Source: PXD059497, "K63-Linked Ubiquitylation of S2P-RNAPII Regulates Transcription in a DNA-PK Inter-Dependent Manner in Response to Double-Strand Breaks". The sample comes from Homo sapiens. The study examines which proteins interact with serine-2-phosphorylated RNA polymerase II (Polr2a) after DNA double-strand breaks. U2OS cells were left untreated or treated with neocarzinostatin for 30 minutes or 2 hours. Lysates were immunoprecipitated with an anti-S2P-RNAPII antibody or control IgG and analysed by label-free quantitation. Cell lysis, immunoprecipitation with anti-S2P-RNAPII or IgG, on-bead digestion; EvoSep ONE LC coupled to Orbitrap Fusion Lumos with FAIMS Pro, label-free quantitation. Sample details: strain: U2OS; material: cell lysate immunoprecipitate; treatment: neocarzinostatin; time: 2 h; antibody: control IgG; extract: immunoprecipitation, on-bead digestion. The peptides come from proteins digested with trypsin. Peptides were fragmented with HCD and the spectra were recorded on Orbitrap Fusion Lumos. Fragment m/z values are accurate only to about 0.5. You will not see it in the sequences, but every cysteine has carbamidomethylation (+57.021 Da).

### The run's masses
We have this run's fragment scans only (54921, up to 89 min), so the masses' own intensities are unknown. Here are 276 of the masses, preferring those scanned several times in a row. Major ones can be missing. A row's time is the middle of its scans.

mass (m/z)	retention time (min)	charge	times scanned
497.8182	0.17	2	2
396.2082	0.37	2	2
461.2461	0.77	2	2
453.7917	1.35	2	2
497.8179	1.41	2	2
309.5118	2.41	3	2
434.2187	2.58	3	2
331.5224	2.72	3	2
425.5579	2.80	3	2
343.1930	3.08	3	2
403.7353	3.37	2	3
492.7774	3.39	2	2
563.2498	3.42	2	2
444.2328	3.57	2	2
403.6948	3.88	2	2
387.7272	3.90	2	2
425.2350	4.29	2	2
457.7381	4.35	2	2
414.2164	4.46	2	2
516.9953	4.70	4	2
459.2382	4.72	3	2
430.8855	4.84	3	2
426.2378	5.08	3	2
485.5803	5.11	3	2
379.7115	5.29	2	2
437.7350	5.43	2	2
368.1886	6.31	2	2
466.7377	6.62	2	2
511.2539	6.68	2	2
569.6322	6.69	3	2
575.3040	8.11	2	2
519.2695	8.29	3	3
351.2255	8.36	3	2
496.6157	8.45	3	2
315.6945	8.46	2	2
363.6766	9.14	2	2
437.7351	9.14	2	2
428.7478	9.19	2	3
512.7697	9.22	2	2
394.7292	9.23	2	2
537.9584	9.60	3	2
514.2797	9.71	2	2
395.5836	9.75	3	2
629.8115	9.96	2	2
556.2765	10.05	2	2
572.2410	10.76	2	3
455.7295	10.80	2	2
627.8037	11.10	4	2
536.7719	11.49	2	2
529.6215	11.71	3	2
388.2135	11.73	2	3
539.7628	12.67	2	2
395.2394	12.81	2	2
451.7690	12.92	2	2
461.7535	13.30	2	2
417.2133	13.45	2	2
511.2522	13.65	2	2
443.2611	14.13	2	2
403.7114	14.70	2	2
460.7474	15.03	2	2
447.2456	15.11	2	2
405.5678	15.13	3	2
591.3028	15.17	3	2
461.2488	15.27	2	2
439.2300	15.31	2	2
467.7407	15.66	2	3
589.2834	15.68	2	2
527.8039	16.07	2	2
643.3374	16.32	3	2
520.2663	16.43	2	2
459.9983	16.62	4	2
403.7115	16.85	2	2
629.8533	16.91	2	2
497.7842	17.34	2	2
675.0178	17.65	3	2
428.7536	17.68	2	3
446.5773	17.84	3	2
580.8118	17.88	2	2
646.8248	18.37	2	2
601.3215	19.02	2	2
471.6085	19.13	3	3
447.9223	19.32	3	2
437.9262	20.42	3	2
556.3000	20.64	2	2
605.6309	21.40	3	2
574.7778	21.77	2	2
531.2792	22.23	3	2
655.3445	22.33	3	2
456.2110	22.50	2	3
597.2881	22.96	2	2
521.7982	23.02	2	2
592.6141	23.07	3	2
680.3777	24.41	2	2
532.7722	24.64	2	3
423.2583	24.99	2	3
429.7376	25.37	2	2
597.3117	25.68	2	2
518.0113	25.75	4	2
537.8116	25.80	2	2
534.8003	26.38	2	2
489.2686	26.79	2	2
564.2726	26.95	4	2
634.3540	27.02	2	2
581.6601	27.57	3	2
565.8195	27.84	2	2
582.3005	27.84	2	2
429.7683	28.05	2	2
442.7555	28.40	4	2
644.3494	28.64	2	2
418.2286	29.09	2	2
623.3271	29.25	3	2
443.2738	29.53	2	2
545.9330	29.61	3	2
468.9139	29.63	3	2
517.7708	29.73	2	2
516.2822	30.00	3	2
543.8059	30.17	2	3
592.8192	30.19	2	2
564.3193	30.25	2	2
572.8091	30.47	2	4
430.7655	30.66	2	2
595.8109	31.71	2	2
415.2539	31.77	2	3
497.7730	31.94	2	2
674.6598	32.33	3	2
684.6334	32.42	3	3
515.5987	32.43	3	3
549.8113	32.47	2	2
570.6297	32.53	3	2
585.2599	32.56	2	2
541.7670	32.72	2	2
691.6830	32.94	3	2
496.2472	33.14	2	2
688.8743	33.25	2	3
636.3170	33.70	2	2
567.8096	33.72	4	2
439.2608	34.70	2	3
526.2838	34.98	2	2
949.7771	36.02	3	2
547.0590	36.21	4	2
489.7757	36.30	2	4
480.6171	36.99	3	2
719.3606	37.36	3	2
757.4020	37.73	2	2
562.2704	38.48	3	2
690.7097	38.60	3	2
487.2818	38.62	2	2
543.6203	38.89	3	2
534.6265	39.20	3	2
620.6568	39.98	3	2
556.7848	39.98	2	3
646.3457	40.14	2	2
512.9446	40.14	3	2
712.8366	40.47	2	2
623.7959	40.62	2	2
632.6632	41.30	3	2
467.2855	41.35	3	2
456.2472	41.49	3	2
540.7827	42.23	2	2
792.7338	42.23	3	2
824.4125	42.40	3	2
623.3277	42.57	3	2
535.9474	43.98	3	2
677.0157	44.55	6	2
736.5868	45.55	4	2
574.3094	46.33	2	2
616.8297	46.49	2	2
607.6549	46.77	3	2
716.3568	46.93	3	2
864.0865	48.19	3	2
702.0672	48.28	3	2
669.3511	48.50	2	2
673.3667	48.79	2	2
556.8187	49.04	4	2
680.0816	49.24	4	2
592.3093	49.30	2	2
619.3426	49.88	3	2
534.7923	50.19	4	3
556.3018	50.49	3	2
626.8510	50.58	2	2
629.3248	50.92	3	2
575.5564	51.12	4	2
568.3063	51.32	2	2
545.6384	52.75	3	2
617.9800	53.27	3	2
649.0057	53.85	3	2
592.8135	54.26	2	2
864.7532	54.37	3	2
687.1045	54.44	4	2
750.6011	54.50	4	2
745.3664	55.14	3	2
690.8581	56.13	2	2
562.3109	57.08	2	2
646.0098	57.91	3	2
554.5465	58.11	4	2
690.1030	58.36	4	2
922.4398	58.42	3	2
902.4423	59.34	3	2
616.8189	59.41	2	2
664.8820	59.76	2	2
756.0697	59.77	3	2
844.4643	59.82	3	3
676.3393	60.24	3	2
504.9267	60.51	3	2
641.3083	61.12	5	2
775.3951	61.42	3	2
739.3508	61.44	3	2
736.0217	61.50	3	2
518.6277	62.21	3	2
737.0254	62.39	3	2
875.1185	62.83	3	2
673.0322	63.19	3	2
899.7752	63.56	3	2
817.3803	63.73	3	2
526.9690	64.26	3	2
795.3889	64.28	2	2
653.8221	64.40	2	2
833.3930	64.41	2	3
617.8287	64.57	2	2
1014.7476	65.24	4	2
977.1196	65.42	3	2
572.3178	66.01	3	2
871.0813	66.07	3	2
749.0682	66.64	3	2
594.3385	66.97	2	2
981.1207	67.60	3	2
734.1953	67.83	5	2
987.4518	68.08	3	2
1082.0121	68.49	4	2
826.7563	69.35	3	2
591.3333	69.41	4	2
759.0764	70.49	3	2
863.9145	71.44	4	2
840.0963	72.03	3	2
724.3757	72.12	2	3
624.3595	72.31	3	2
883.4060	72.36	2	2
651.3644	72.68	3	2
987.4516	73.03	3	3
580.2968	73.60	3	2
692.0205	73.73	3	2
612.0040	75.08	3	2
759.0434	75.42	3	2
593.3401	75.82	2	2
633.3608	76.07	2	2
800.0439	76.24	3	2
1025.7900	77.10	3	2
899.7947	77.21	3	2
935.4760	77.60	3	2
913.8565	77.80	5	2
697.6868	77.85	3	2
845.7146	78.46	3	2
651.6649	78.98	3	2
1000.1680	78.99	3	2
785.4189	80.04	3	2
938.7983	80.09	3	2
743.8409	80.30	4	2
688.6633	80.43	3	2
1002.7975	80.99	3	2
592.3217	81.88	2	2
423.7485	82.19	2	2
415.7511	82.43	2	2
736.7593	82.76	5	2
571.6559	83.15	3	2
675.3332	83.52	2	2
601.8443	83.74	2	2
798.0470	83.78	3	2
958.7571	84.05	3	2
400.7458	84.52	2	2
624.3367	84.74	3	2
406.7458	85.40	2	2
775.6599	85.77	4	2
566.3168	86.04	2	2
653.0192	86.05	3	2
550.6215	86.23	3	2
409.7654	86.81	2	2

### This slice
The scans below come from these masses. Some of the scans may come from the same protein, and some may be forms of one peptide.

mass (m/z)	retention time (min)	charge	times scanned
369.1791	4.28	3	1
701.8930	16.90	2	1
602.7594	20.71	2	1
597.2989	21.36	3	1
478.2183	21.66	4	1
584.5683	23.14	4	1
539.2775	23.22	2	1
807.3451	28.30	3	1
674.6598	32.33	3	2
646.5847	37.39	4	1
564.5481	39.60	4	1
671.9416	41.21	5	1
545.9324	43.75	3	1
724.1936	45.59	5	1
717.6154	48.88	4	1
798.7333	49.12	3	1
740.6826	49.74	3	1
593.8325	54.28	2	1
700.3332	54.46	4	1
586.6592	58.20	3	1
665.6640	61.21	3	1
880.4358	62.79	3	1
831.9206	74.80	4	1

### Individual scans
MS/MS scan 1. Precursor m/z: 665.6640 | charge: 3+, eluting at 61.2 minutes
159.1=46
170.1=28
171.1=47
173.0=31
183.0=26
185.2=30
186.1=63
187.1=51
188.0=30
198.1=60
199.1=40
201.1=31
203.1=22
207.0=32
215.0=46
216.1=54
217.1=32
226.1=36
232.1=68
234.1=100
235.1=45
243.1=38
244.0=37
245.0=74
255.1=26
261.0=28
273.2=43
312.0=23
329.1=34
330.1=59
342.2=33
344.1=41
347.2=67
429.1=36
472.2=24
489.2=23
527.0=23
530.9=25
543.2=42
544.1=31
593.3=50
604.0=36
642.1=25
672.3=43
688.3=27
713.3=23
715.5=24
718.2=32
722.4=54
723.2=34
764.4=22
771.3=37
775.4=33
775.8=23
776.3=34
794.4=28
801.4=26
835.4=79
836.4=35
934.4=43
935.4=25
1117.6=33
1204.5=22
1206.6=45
Match: QSMVDEVSGKVLEMDISK, very high, 99%
Source protein: Serine protease FAM111B (FAM111B, Q6SJ93)
Identified fragments:
b2: 216.1
y2: 234.1
y3 or b3: 347.2
y5: 593.3
y11++: 604.0
y13++: 718.2
y6: 722.4
y14++: 775.4
y7: 835.4
y7 M+1: 836.4
y8: 934.4
y8 M+1: 935.4
y11: 1206.6

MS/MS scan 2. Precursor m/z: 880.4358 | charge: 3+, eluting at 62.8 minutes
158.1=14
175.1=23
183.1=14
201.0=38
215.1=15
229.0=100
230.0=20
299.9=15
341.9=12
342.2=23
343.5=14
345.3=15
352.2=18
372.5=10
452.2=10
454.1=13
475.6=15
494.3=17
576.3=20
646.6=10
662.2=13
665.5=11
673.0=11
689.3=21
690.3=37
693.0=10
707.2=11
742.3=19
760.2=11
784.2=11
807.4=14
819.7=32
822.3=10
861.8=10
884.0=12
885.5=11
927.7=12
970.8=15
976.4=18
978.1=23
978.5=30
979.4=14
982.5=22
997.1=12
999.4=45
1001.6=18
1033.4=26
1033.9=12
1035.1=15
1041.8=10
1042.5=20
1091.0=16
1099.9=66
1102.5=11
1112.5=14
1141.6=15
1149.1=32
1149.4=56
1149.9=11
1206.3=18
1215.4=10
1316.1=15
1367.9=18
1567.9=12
Match: DLIVDQTIEKVSFCAPDRNFDR via the M+1 peak, high, 95%
Source protein: Protein numb homolog (NUMB, P49757)
Identified fragments:
y1-NH3: 158.1
y1: 175.1
a2: 201.0
b2: 229.0
b3: 342.2
y5-NH3: 690.3
y11++: 693.0
y5: 707.2
y12++: 742.3
y6: 822.3
y15++: 927.7
y16++: 978.5
y17++: 1042.5
y18++: 1099.9
y19++: 1149.4

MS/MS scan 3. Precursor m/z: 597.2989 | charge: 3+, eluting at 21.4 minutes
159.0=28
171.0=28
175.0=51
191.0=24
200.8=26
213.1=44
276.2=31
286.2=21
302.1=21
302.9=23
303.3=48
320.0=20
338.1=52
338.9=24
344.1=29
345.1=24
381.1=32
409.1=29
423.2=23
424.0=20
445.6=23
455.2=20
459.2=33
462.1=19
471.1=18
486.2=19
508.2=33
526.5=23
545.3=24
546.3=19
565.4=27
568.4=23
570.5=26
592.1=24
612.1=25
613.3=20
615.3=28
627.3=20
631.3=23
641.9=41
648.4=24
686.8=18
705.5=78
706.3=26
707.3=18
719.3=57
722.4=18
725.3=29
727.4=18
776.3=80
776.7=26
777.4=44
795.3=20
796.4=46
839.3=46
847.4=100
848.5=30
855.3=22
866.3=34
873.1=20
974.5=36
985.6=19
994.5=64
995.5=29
Match: LSHAVGCAFAACLERK, very high, 99%
Source protein: Protein numb homolog (NUMB, P49757) (or a close relative)
Identified fragments:
y2-NH3: 286.2
y2: 303.3
b3: 338.1
b4: 409.1
b5 or b10++: 508.2
y4: 545.3
b6: 565.4
y11++: 641.9
y5: 705.5
y5 M+1: 706.3
b7: 725.3
y6: 776.3
y14++: 795.3
b8: 796.4
y15++: 839.3
y7: 847.4
y7 M+1: 848.5
y8: 994.5
y8 M+1: 995.5

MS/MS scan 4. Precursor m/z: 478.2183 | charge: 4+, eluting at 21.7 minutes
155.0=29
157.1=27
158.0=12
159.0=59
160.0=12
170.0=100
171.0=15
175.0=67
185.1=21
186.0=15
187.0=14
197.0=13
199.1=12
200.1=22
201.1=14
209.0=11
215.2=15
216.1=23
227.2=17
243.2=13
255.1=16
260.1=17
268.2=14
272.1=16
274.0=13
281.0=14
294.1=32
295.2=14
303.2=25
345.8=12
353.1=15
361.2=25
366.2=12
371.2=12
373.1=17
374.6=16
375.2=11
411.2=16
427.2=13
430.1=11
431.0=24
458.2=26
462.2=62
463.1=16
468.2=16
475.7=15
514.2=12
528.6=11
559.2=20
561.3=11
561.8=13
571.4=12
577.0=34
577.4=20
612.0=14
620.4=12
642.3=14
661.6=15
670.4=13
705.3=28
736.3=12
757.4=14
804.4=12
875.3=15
Match: WICHCFMAVKDTGER, very high, 99%
Source protein: Protein numb homolog (NUMB, P49757)
Identified fragments:
y1-H2O: 157.1
immonium W: 159.0
y1: 175.0
a2: 272.1
y3: 361.2
y4: 462.2
y4 M+1: 463.1
y5-H2O: 559.2
y5 or y10++: 577.0
y6: 705.3
y7: 804.4
y8: 875.3

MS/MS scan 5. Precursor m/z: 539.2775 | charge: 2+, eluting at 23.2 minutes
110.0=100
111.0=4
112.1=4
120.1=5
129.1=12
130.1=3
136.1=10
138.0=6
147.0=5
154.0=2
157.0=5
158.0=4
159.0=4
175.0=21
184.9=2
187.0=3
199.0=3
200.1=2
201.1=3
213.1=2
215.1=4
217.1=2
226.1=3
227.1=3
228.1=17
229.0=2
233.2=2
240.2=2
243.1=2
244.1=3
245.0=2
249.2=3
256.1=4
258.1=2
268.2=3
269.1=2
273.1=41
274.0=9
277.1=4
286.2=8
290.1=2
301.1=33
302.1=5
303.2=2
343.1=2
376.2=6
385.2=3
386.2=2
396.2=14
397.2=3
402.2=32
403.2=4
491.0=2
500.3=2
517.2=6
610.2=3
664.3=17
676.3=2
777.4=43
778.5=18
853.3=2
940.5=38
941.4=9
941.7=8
Match: HYLFDVQR, very high, 99%
Source protein: ATP synthase peripheral stalk subunit b, mitochondrial (ATP5PB, P24539)
Identified fragments:
immonium F: 120.1
immonium Y: 136.1
y1-H2O: 157.0
y1: 175.0
a2: 273.1
y2-NH3: 286.2
b2: 301.1
y3-NH3: 385.2
b3-H2O: 396.2
b3-H2O M+1: 397.2
y3: 402.2
y3 M+1: 403.2
y4: 517.2
y5: 664.3
b5: 676.3
y6: 777.4
y6 M+1: 778.5
y7: 940.5
y7 M+1: 941.4

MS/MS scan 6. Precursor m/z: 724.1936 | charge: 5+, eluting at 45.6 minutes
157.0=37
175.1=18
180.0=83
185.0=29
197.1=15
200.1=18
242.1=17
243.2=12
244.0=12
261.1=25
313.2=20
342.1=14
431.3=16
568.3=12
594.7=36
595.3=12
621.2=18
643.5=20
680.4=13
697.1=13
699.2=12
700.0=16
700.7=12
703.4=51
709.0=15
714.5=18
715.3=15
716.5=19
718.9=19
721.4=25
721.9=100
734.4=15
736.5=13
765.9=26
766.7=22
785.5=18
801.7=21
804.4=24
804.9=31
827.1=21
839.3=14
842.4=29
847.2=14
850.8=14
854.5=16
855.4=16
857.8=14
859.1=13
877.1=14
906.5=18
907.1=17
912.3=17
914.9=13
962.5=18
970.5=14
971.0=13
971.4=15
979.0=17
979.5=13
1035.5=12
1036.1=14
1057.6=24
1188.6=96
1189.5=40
Match: LAQLEEAKQASIQHIQNAIDTEKSQQALVQKR, very high, 99%
Source protein: ATP synthase peripheral stalk subunit b, mitochondrial (ATP5PB, P24539)
Identified fragments:
y1: 175.1
b2: 185.0
b3: 313.2
y3: 431.3
y5: 643.5
y6: 714.5
y7: 842.4
y16++: 914.9
y8: 970.5
y9: 1057.6

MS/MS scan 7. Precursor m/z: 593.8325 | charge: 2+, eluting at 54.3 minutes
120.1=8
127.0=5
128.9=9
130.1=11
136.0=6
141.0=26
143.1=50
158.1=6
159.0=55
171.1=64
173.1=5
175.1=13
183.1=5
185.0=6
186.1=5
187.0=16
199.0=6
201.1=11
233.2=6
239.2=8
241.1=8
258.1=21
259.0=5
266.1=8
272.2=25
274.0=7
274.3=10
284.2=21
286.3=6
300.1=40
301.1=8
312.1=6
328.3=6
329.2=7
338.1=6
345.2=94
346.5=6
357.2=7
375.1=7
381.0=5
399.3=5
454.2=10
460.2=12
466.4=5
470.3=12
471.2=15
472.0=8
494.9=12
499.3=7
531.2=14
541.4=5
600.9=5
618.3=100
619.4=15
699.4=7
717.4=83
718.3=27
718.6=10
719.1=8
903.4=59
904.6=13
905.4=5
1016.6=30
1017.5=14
Match: AVLWVSADGLR, very high, 99%
Source protein: Protein numb homolog (NUMB, P49757)
Identified fragments:
a2: 143.1
y1-NH3: 158.1
immonium W: 159.0
b2: 171.1
y1: 175.1
y5++ or b3-H2O: 266.1
b3: 284.2
y3-NH3: 328.3
y3: 345.2
y4: 460.2
b4: 470.3
y5: 531.2
y6: 618.3
y6 M+1: 619.4
y7: 717.4
y7 M+1: 718.3
y8: 903.4
y8 M+1: 904.6
y9: 1016.6
y9 M+1: 1017.5

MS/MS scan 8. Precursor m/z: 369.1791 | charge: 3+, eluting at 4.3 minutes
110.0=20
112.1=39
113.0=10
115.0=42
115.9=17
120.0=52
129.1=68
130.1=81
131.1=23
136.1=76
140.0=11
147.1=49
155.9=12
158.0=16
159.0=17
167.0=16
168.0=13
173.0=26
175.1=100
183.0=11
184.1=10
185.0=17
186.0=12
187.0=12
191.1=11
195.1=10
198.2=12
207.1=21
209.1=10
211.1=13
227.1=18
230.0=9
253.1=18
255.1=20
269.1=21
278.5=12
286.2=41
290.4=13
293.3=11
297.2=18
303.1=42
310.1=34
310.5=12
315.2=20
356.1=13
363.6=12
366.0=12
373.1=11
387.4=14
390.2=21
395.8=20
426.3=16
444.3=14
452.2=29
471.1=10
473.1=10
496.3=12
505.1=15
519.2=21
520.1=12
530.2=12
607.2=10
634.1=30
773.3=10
Match: no confident match

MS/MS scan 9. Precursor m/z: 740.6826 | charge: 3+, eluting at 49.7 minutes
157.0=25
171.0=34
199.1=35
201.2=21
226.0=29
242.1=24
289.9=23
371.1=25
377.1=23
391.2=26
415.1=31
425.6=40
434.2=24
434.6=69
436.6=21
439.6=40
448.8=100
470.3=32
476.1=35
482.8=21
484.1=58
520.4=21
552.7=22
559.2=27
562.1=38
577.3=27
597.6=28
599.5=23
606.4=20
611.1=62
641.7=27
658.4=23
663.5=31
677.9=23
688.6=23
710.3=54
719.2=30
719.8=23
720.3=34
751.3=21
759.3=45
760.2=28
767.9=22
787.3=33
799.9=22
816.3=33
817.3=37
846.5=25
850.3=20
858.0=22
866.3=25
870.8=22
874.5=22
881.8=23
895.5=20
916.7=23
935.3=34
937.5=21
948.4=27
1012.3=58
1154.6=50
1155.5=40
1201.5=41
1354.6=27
Match: DTGERLSHAVGCAFAACLER, very high, 99%
Source protein: Protein numb homolog (NUMB, P49757)
Identified fragments:
b2-H2O: 199.1
b8++: 448.8
b9++: 484.1
b5: 559.2
b11++: 562.1
y4: 577.3
b13++: 677.9
y6: 719.2
b14++: 751.3
b7: 759.3
b7 M+1: 760.2
b15++: 787.3
y7: 866.3
y8: 937.5
y10: 1154.6
y10 M+1: 1155.5
b13: 1354.6

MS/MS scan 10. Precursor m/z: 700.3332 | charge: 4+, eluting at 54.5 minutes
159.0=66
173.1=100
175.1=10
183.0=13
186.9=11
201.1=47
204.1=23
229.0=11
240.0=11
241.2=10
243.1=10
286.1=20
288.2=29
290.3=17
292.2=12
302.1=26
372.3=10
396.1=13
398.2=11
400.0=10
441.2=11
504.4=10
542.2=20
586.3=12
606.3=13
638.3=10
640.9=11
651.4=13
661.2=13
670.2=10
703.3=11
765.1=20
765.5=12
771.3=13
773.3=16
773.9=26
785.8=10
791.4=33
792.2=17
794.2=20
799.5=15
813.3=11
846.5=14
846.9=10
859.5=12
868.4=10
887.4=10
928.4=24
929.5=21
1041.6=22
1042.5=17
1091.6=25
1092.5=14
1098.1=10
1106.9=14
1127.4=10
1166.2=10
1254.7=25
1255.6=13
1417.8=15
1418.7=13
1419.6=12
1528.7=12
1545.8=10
Match: TAEVWMDEYKQYYYEARPSAIGK, very high, 99%
Source protein: Polypeptide N-acetylgalactosaminyltransferase 16 (GALNT16, Q8N428)
Identified fragments:
immonium W: 159.0
b2: 173.1
b4++: 201.1
y2: 204.1
b3: 302.1
y13++ or b12++: 773.3
y8: 799.5
y9: 928.4
y10: 1091.6
y10 M+1: 1092.5
y18++: 1106.9
y11: 1254.7
y11 M+1: 1255.6
y12: 1417.8
y12 M+1: 1418.7
y13-NH3: 1528.7
y13: 1545.8

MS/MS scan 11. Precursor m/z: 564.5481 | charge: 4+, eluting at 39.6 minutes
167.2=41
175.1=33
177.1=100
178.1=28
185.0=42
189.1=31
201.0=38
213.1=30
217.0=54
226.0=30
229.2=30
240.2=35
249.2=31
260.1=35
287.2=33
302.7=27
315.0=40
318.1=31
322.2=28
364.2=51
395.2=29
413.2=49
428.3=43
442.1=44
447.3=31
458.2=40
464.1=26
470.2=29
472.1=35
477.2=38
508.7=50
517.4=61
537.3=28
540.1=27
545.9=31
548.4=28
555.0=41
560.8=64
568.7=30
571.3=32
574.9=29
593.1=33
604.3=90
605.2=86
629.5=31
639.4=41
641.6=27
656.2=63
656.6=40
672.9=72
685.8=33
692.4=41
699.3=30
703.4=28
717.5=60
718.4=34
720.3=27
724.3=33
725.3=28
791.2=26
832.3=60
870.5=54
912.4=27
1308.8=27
Match: GFAHGSVYKSEFIDLSEKIK, very high, 99%
Source protein: DNA-directed RNA polymerase I subunit RPA2 (POLR1B, Q9H9Y6)
Identified fragments:
a2: 177.1
y2: 260.1
y5++: 302.7
b4-H2O: 395.2
b4: 413.2
b5: 470.2
y4: 517.4
y5: 604.3
b7 or b12++: 656.2
b13-H2O++: 703.4
y6: 717.5
y6 M+1: 718.4
y7: 832.3
y11: 1308.8

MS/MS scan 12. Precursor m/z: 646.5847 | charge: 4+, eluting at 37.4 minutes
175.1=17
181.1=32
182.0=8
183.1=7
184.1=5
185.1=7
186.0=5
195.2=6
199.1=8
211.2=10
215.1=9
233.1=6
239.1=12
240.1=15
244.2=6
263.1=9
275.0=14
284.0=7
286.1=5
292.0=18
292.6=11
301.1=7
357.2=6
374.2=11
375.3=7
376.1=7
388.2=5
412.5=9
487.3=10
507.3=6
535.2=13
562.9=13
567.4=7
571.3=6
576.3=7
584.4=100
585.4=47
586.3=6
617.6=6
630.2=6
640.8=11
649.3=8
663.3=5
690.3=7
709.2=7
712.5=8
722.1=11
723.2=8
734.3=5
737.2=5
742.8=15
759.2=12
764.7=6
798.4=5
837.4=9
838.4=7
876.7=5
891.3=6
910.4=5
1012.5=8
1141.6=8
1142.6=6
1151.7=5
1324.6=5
Match: YQKGFSDKLDFLEGDQKPLAQR, very high, 99%
Source protein: Probable rRNA-processing protein EBP2 (EBNA1BP2, Q99848)
Identified fragments:
y1: 175.1
b4++: 239.1
y4++: 244.2
b2-NH3: 275.0
y2-NH3: 286.1
b2: 292.0
y5++: 292.6
y3: 374.2
y4: 487.3
y5-NH3: 567.4
y10++: 571.3
y5: 584.4
y5 M+1: 585.4
y6: 712.5
b12++ or y19+++: 722.1
y9: 1012.5
y10: 1141.6
y10 M+1: 1142.6

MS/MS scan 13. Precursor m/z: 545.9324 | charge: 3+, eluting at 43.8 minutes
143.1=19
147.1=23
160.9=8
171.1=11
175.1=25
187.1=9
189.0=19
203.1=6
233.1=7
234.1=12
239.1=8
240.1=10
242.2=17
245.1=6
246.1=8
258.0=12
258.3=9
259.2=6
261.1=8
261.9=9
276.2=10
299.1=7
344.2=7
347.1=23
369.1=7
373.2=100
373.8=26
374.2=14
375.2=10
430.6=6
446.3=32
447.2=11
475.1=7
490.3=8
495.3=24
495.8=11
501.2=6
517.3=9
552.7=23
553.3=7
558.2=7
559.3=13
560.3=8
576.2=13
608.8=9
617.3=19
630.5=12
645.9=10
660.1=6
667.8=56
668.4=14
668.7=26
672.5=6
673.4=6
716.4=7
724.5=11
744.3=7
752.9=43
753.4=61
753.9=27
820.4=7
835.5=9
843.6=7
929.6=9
Match: MGLTEDEDVRAMLR, very high, 99%
Source protein: 1-phosphatidylinositol 4,5-bisphosphate phosphodiesterase delta-3 (PLCD3, Q8N3E9)
Identified fragments:
b2-H2O: 171.1
y1: 175.1
b2: 189.0
y9+++: 369.1
y6++: 373.2
y7++: 430.6
b8++: 446.3
y4: 490.3
y8++: 495.3
y9++: 552.7
y10++: 617.3
y11++: 667.8
y12++: 724.5
y13++: 753.4

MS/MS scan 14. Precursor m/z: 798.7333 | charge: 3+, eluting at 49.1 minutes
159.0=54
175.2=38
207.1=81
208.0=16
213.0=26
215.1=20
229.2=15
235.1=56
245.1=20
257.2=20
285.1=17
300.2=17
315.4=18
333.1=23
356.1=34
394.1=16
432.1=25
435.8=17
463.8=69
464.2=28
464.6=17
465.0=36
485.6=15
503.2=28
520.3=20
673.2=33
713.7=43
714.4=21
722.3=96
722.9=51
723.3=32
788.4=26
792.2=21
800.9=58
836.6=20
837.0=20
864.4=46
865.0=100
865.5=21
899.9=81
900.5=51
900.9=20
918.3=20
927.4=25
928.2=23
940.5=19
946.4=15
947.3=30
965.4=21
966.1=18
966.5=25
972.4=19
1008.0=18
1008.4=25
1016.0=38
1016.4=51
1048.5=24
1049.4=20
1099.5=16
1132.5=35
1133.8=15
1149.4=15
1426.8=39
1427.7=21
Match: AYETMAGAGVPFSAN[+0.9840]GRPLASGIR, high, 90%
Source protein: Metastasis-associated protein MTA2 (MTA2, O94776)
Identified fragments:
y1: 175.2
a2: 207.1
b2: 235.1
y4: 432.1
y9++: 463.8
y5: 503.2
y7 or y14-H2O++: 713.7
y14++: 722.3
y16++: 800.9
y18++: 864.4
y19++: 899.9
b19++: 946.4
y20++: 965.4
y21++: 1016.0
b11: 1048.5
b11 M+1: 1049.4

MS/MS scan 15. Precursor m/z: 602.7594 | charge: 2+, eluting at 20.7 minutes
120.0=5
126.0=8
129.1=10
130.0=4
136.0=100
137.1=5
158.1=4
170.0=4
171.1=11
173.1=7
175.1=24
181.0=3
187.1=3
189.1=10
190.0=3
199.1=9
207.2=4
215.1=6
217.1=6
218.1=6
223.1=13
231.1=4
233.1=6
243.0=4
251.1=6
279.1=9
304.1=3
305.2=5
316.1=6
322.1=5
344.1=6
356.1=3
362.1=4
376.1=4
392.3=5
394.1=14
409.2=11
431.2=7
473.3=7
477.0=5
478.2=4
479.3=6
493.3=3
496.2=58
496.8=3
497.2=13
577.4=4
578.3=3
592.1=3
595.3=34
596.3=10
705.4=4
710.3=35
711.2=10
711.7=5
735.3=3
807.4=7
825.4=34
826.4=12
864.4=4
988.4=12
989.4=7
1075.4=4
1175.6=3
Match: ESYDDVSSFR, very high, 99%
Source protein: Probable rRNA-processing protein EBP2 (EBNA1BP2, Q99848)
Identified fragments:
immonium F: 120.0
immonium Y: 136.0
y1-NH3: 158.1
y1: 175.1
a2: 189.1
b2-H2O: 199.1
b2: 217.1
y2-H2O: 304.1
y2-NH3: 305.2
y2: 322.1
b3-H2O: 362.1
y3: 409.2
y4-NH3: 479.3
y4: 496.2
b5-H2O: 592.1
y5: 595.3
y5 M+1: 596.3
y6: 710.3
y6 M+1: 711.2
y7-H2O: 807.4
y7: 825.4
y7 M+1: 826.4
y8: 988.4
y8 M+1: 989.4
y9: 1075.4

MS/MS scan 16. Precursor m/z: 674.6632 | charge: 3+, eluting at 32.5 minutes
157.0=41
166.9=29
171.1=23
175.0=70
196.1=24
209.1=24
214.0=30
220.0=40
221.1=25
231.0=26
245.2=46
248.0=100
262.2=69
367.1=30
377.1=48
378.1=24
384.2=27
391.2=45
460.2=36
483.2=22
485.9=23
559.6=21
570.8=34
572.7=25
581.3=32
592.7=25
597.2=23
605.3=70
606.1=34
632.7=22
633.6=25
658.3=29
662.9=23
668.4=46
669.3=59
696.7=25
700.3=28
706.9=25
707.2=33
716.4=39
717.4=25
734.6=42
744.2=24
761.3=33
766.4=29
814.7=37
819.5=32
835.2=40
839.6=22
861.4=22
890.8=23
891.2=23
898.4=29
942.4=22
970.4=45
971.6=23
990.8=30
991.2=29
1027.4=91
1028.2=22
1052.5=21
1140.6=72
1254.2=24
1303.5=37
Match: CSFPVKYLGHVEVDESR, very high, 99%
Source protein: Protein numb homolog (NUMB, P49757)
Identified fragments:
y1-H2O: 157.0
y1: 175.0
y3++: 196.1
a2: 220.0
b2: 248.0
y2: 262.2
a3: 367.1
b3-H2O: 377.1
y3: 391.2
y8++: 485.9
y10++: 570.8
y15+++: 592.7
y5: 605.3
y5 M+1: 606.1
b12-H2O++: 700.3
y12++: 716.4
y13++: 766.4
y14++: 814.7
y8: 970.4
y8 M+1: 971.6
y9: 1027.4
b9: 1052.5
y10: 1140.6
y11: 1303.5

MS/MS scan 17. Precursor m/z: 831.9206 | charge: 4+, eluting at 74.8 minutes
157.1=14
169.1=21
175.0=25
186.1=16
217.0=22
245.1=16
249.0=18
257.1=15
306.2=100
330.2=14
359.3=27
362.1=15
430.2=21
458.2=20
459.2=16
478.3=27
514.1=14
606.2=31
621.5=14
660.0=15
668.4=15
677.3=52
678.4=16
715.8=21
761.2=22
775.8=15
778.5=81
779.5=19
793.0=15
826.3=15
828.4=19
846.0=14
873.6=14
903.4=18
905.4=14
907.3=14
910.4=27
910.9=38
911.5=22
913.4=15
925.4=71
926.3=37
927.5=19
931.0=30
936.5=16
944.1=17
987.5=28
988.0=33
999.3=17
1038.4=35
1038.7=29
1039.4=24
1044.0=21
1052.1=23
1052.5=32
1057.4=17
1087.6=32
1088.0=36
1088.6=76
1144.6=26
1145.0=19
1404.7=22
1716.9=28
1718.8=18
Match: LMNVIEKERVPYTDDGLEAIIFTAQGDMR, very high, 99%
Source protein: Replication factor C subunit 2 (RFC2, P35250)
Identified fragments:
y1-H2O: 157.1
y1: 175.0
a2: 217.0
b2: 245.1
y2: 306.2
b3: 359.3
a4: 430.2
b4: 458.2
y4: 478.3
y5: 606.2
y6: 677.3
y6 M+1: 678.4
y7: 778.5
y7 M+1: 779.5
b7: 828.4
b24+++ or y8-H2O: 907.3
y8: 925.4
y8 M+1: 926.3
b16++: 931.0
b17++: 987.5
y9: 1038.4
b18++: 1052.1
y19++: 1057.4
b19++: 1088.0

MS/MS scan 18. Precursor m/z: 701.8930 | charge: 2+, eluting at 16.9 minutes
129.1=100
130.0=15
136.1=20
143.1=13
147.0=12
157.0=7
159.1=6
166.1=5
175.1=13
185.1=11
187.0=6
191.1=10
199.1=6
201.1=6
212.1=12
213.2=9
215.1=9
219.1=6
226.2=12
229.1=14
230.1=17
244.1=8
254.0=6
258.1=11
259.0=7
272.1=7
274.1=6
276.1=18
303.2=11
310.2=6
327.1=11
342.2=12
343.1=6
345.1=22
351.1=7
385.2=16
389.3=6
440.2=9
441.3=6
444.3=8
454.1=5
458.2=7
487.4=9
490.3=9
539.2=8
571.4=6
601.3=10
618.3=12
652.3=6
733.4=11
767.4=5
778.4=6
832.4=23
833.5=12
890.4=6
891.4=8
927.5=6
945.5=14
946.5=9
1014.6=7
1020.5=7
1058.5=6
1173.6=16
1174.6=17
Match: TKDLIVDQTIEK, high, 85%; TKDLLVDQTIEK, very low, 15%
The I/L forms fit the peaks equally well.
Source protein: Protein numb homolog (NUMB, P49757) (or a close relative)
Identified fragments for the first candidate:
y1-H2O: 129.1
y1: 147.0
b2-H2O: 212.1
b2: 230.1
y2-H2O: 258.1
y2: 276.1
b3-H2O: 327.1
b3: 345.1
y3: 389.3
b4-H2O: 440.2
b4: 458.2
y4: 490.3
b5: 571.4
y5-NH3: 601.3
y5: 618.3
b6-H2O: 652.3
y6: 733.4
b7-H2O: 767.4
y7: 832.4
y7 M+1: 833.5
y8-H2O: 927.5
y8: 945.5
y8 M+1: 946.5
b9: 1014.6
y9: 1058.5
y10: 1173.6

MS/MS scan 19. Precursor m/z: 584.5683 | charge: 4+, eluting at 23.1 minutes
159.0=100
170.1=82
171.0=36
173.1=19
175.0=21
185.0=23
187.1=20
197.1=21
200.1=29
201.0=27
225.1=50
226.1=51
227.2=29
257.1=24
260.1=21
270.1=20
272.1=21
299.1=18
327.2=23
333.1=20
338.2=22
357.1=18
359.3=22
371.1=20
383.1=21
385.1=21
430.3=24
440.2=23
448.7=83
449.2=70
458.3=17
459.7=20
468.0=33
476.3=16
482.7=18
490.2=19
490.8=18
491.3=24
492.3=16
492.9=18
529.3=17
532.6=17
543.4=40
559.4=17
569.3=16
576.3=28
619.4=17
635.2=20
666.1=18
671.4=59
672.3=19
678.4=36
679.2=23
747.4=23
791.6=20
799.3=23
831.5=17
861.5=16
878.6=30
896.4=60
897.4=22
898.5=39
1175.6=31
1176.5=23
Match: WGASTATTQKKPSISITTESLK, high, 90%
Identified fragments:
immonium W: 159.0
b2-H2O: 226.1
y2: 260.1
b13+++: 449.2
y4-H2O: 458.3
y4: 476.3
y6: 678.4
y7: 791.6
y15++: 831.5
y8-NH3: 861.5
y8: 878.6
y11: 1175.6
y11 M+1: 1176.5

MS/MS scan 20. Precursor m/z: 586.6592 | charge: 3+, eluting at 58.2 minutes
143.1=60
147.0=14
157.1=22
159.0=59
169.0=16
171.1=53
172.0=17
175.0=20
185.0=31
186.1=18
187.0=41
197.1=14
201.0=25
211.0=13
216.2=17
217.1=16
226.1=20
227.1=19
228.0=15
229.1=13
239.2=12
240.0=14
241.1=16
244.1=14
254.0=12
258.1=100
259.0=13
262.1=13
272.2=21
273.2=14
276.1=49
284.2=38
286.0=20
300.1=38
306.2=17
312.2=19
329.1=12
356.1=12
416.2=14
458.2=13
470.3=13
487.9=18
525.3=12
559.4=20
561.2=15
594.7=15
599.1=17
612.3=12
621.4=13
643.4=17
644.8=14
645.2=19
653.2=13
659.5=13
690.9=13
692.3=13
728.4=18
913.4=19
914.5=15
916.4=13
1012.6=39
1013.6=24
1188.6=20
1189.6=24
Match: AVLWVSADGLRVVDEK via the M+1 peak, very high, 99%
Source protein: Protein numb homolog (NUMB, P49757)
Identified fragments:
a2: 143.1
y1: 147.0
immonium W: 159.0
b2: 171.1
y2-H2O: 258.1
y2: 276.1
b3: 284.2
y8++: 458.2
b4: 470.3
y11++: 594.7
y12++: 644.8
y6-NH3 or y13-H2O++: 728.4
b10: 1012.6
b10 M+1: 1013.6
y11: 1188.6

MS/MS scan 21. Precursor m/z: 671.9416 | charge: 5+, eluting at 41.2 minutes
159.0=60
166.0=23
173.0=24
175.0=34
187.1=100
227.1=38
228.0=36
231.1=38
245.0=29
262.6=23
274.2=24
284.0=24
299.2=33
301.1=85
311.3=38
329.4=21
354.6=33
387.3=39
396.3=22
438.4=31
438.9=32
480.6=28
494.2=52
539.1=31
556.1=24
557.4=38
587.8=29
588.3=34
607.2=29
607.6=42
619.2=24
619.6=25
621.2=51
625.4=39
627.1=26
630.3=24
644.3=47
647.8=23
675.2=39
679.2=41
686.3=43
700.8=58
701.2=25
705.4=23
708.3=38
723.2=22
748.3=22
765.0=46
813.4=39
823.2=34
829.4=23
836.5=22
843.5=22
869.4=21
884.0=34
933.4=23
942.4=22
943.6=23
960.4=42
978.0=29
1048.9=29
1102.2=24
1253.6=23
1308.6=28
Match: YHHGNRAPQLLIAPFKEEDEWDSPHIVR via the M+1 peak, very high, 99%
Source protein: Prolyl 4-hydroxylase subunit alpha-2 (P4HA2, O15460)
Identified fragments:
immonium W: 159.0
y1: 175.0
y4++: 262.6
y2: 274.2
b2: 301.1
y5++: 311.3
y3: 387.3
b10++: 587.8
y5: 621.2
y10++: 627.1
b11++: 644.3
b12++: 700.8
y6: 708.3
b6-NH3: 748.3
b6: 765.0
y7: 823.2
b8 or y15-H2O++: 933.4
y15++: 942.4
y16++ or b17-H2O++: 978.0
y10: 1253.6

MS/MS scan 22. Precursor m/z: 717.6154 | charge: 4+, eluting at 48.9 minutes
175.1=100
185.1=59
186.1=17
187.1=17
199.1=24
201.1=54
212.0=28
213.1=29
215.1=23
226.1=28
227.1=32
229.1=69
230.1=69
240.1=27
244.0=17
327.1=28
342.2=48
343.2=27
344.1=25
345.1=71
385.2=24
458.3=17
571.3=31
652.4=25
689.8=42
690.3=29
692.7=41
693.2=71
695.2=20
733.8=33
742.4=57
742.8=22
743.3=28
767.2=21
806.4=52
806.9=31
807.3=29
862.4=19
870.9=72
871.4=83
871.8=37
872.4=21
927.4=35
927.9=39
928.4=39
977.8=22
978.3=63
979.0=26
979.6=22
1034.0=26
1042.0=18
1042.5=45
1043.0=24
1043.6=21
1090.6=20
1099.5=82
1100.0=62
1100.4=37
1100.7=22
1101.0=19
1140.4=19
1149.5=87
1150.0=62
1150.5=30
Against scan 18, this peptide measures about 1464.66 Da heavier. Shared peaks include scan 18's b2, b3, b4 and b5.
Match: TKDLIVDQTIEKVSFCAPDRNFDR, very high, 99%
Source protein: Protein numb homolog (NUMB, P49757)
Identified fragments:
y1: 175.1
b2-H2O: 212.0
b2-NH3: 213.1
b2: 230.1
b3-H2O: 327.1
b3: 345.1
b4: 458.3
b5: 571.3
b6-H2O or y16+++: 652.4
y5-NH3: 690.3
b12++ or y11++: 692.7
y17+++: 695.2
y12++ or b13++: 742.4
y13++: 806.4
y14++: 871.4
y15++: 927.9
y16++: 978.3
y17++: 1042.5
y18-H2O++: 1090.6
y18++: 1099.5
y19++: 1149.5

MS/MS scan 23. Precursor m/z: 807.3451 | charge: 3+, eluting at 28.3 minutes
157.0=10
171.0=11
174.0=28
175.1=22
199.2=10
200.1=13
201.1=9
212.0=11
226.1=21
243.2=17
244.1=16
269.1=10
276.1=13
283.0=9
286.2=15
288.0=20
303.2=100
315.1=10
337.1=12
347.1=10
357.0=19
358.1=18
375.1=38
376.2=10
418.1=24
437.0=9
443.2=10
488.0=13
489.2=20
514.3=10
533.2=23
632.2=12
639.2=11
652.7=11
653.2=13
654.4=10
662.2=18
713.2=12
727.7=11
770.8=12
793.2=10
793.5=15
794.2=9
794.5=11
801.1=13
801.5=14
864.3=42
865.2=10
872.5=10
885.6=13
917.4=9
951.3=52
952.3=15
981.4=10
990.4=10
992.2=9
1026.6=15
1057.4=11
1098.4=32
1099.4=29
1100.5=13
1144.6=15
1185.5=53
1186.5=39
Match: [+42.0106]-MNSMKTEENKSFSAMEDDQR, very high, 99%
Source protein: Serine protease FAM111B (FAM111B, Q6SJ93)
Identified fragments:
b1: 174.0
y1: 175.1
b2: 288.0
y2: 303.2
a3: 347.1
b3: 375.1
b3 M+1: 376.2
y3: 418.1
b4-NH3: 489.2
y4: 533.2
y5: 662.2
y6: 793.2
precursor-H2O+++: 801.5
y7 or b7: 864.3
y8: 951.3
y8 M+1: 952.3
y9: 1098.4
y10: 1185.5
y10 M+1: 1186.5

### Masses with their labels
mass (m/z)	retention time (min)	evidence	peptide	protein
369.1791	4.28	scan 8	unlabelled	-
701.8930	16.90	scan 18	TKDLIVDQTIEK	NUMB (or a close relative)
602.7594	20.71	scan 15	ESYDDVSSFR	EBNA1BP2
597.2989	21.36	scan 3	LSHAVGCAFAACLERK	NUMB (or a close relative)
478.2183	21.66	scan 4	WICHCFMAVKDTGER	NUMB
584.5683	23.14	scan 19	WGASTATTQKKPSISITTESLK	-
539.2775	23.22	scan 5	HYLFDVQR	ATP5PB
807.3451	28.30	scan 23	[+42.0106]-MNSMKTEENKSFSAMEDDQR	FAM111B
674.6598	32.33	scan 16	CSFPVKYLGHVEVDESR	NUMB
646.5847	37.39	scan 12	YQKGFSDKLDFLEGDQKPLAQR	EBNA1BP2
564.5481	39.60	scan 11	GFAHGSVYKSEFIDLSEKIK	POLR1B
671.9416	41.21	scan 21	YHHGNRAPQLLIAPFKEEDEWDSPHIVR via the M+1 peak	P4HA2
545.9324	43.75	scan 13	MGLTEDEDVRAMLR	PLCD3
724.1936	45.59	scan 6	LAQLEEAKQASIQHIQNAIDTEKSQQALVQKR	ATP5PB
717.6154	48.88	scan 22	TKDLIVDQTIEKVSFCAPDRNFDR	NUMB
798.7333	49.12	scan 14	AYETMAGAGVPFSAN[+0.9840]GRPLASGIR	MTA2
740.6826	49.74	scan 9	DTGERLSHAVGCAFAACLER	NUMB
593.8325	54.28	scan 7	AVLWVSADGLR	NUMB
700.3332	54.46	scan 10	TAEVWMDEYKQYYYEARPSAIGK	GALNT16
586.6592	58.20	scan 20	AVLWVSADGLRVVDEK via the M+1 peak	NUMB
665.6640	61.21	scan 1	QSMVDEVSGKVLEMDISK	FAM111B
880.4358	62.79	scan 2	DLIVDQTIEKVSFCAPDRNFDR via the M+1 peak	NUMB
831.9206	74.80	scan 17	LMNVIEKERVPYTDDGLEAIIFTAQGDMR	RFC2

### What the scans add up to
- Scans 1 and 23: 2 peptides of Serine protease FAM111B (FAM111B, Q6SJ93). These scans cover residues 1-20 and 253-270 of its 734 residues.
- Scans 2, 3, 4, 7, 9, 16, 18, 20 and 22: 9 peptides of Protein numb homolog (NUMB, P49757). These scans cover residues 37-53, 86-125 and 139-169 of its 651 residues. 2 of the peptides could also come from a close relative.
- Scans 5 and 6: 2 peptides of ATP synthase peripheral stalk subunit b, mitochondrial (ATP5PB, P24539). These scans cover residues 132-171 of its 256 residues.
- Scans 12 and 15: 2 peptides of Probable rRNA-processing protein EBP2 (EBNA1BP2, Q99848). These scans cover residues 202-223 and 263-272 of its 306 residues.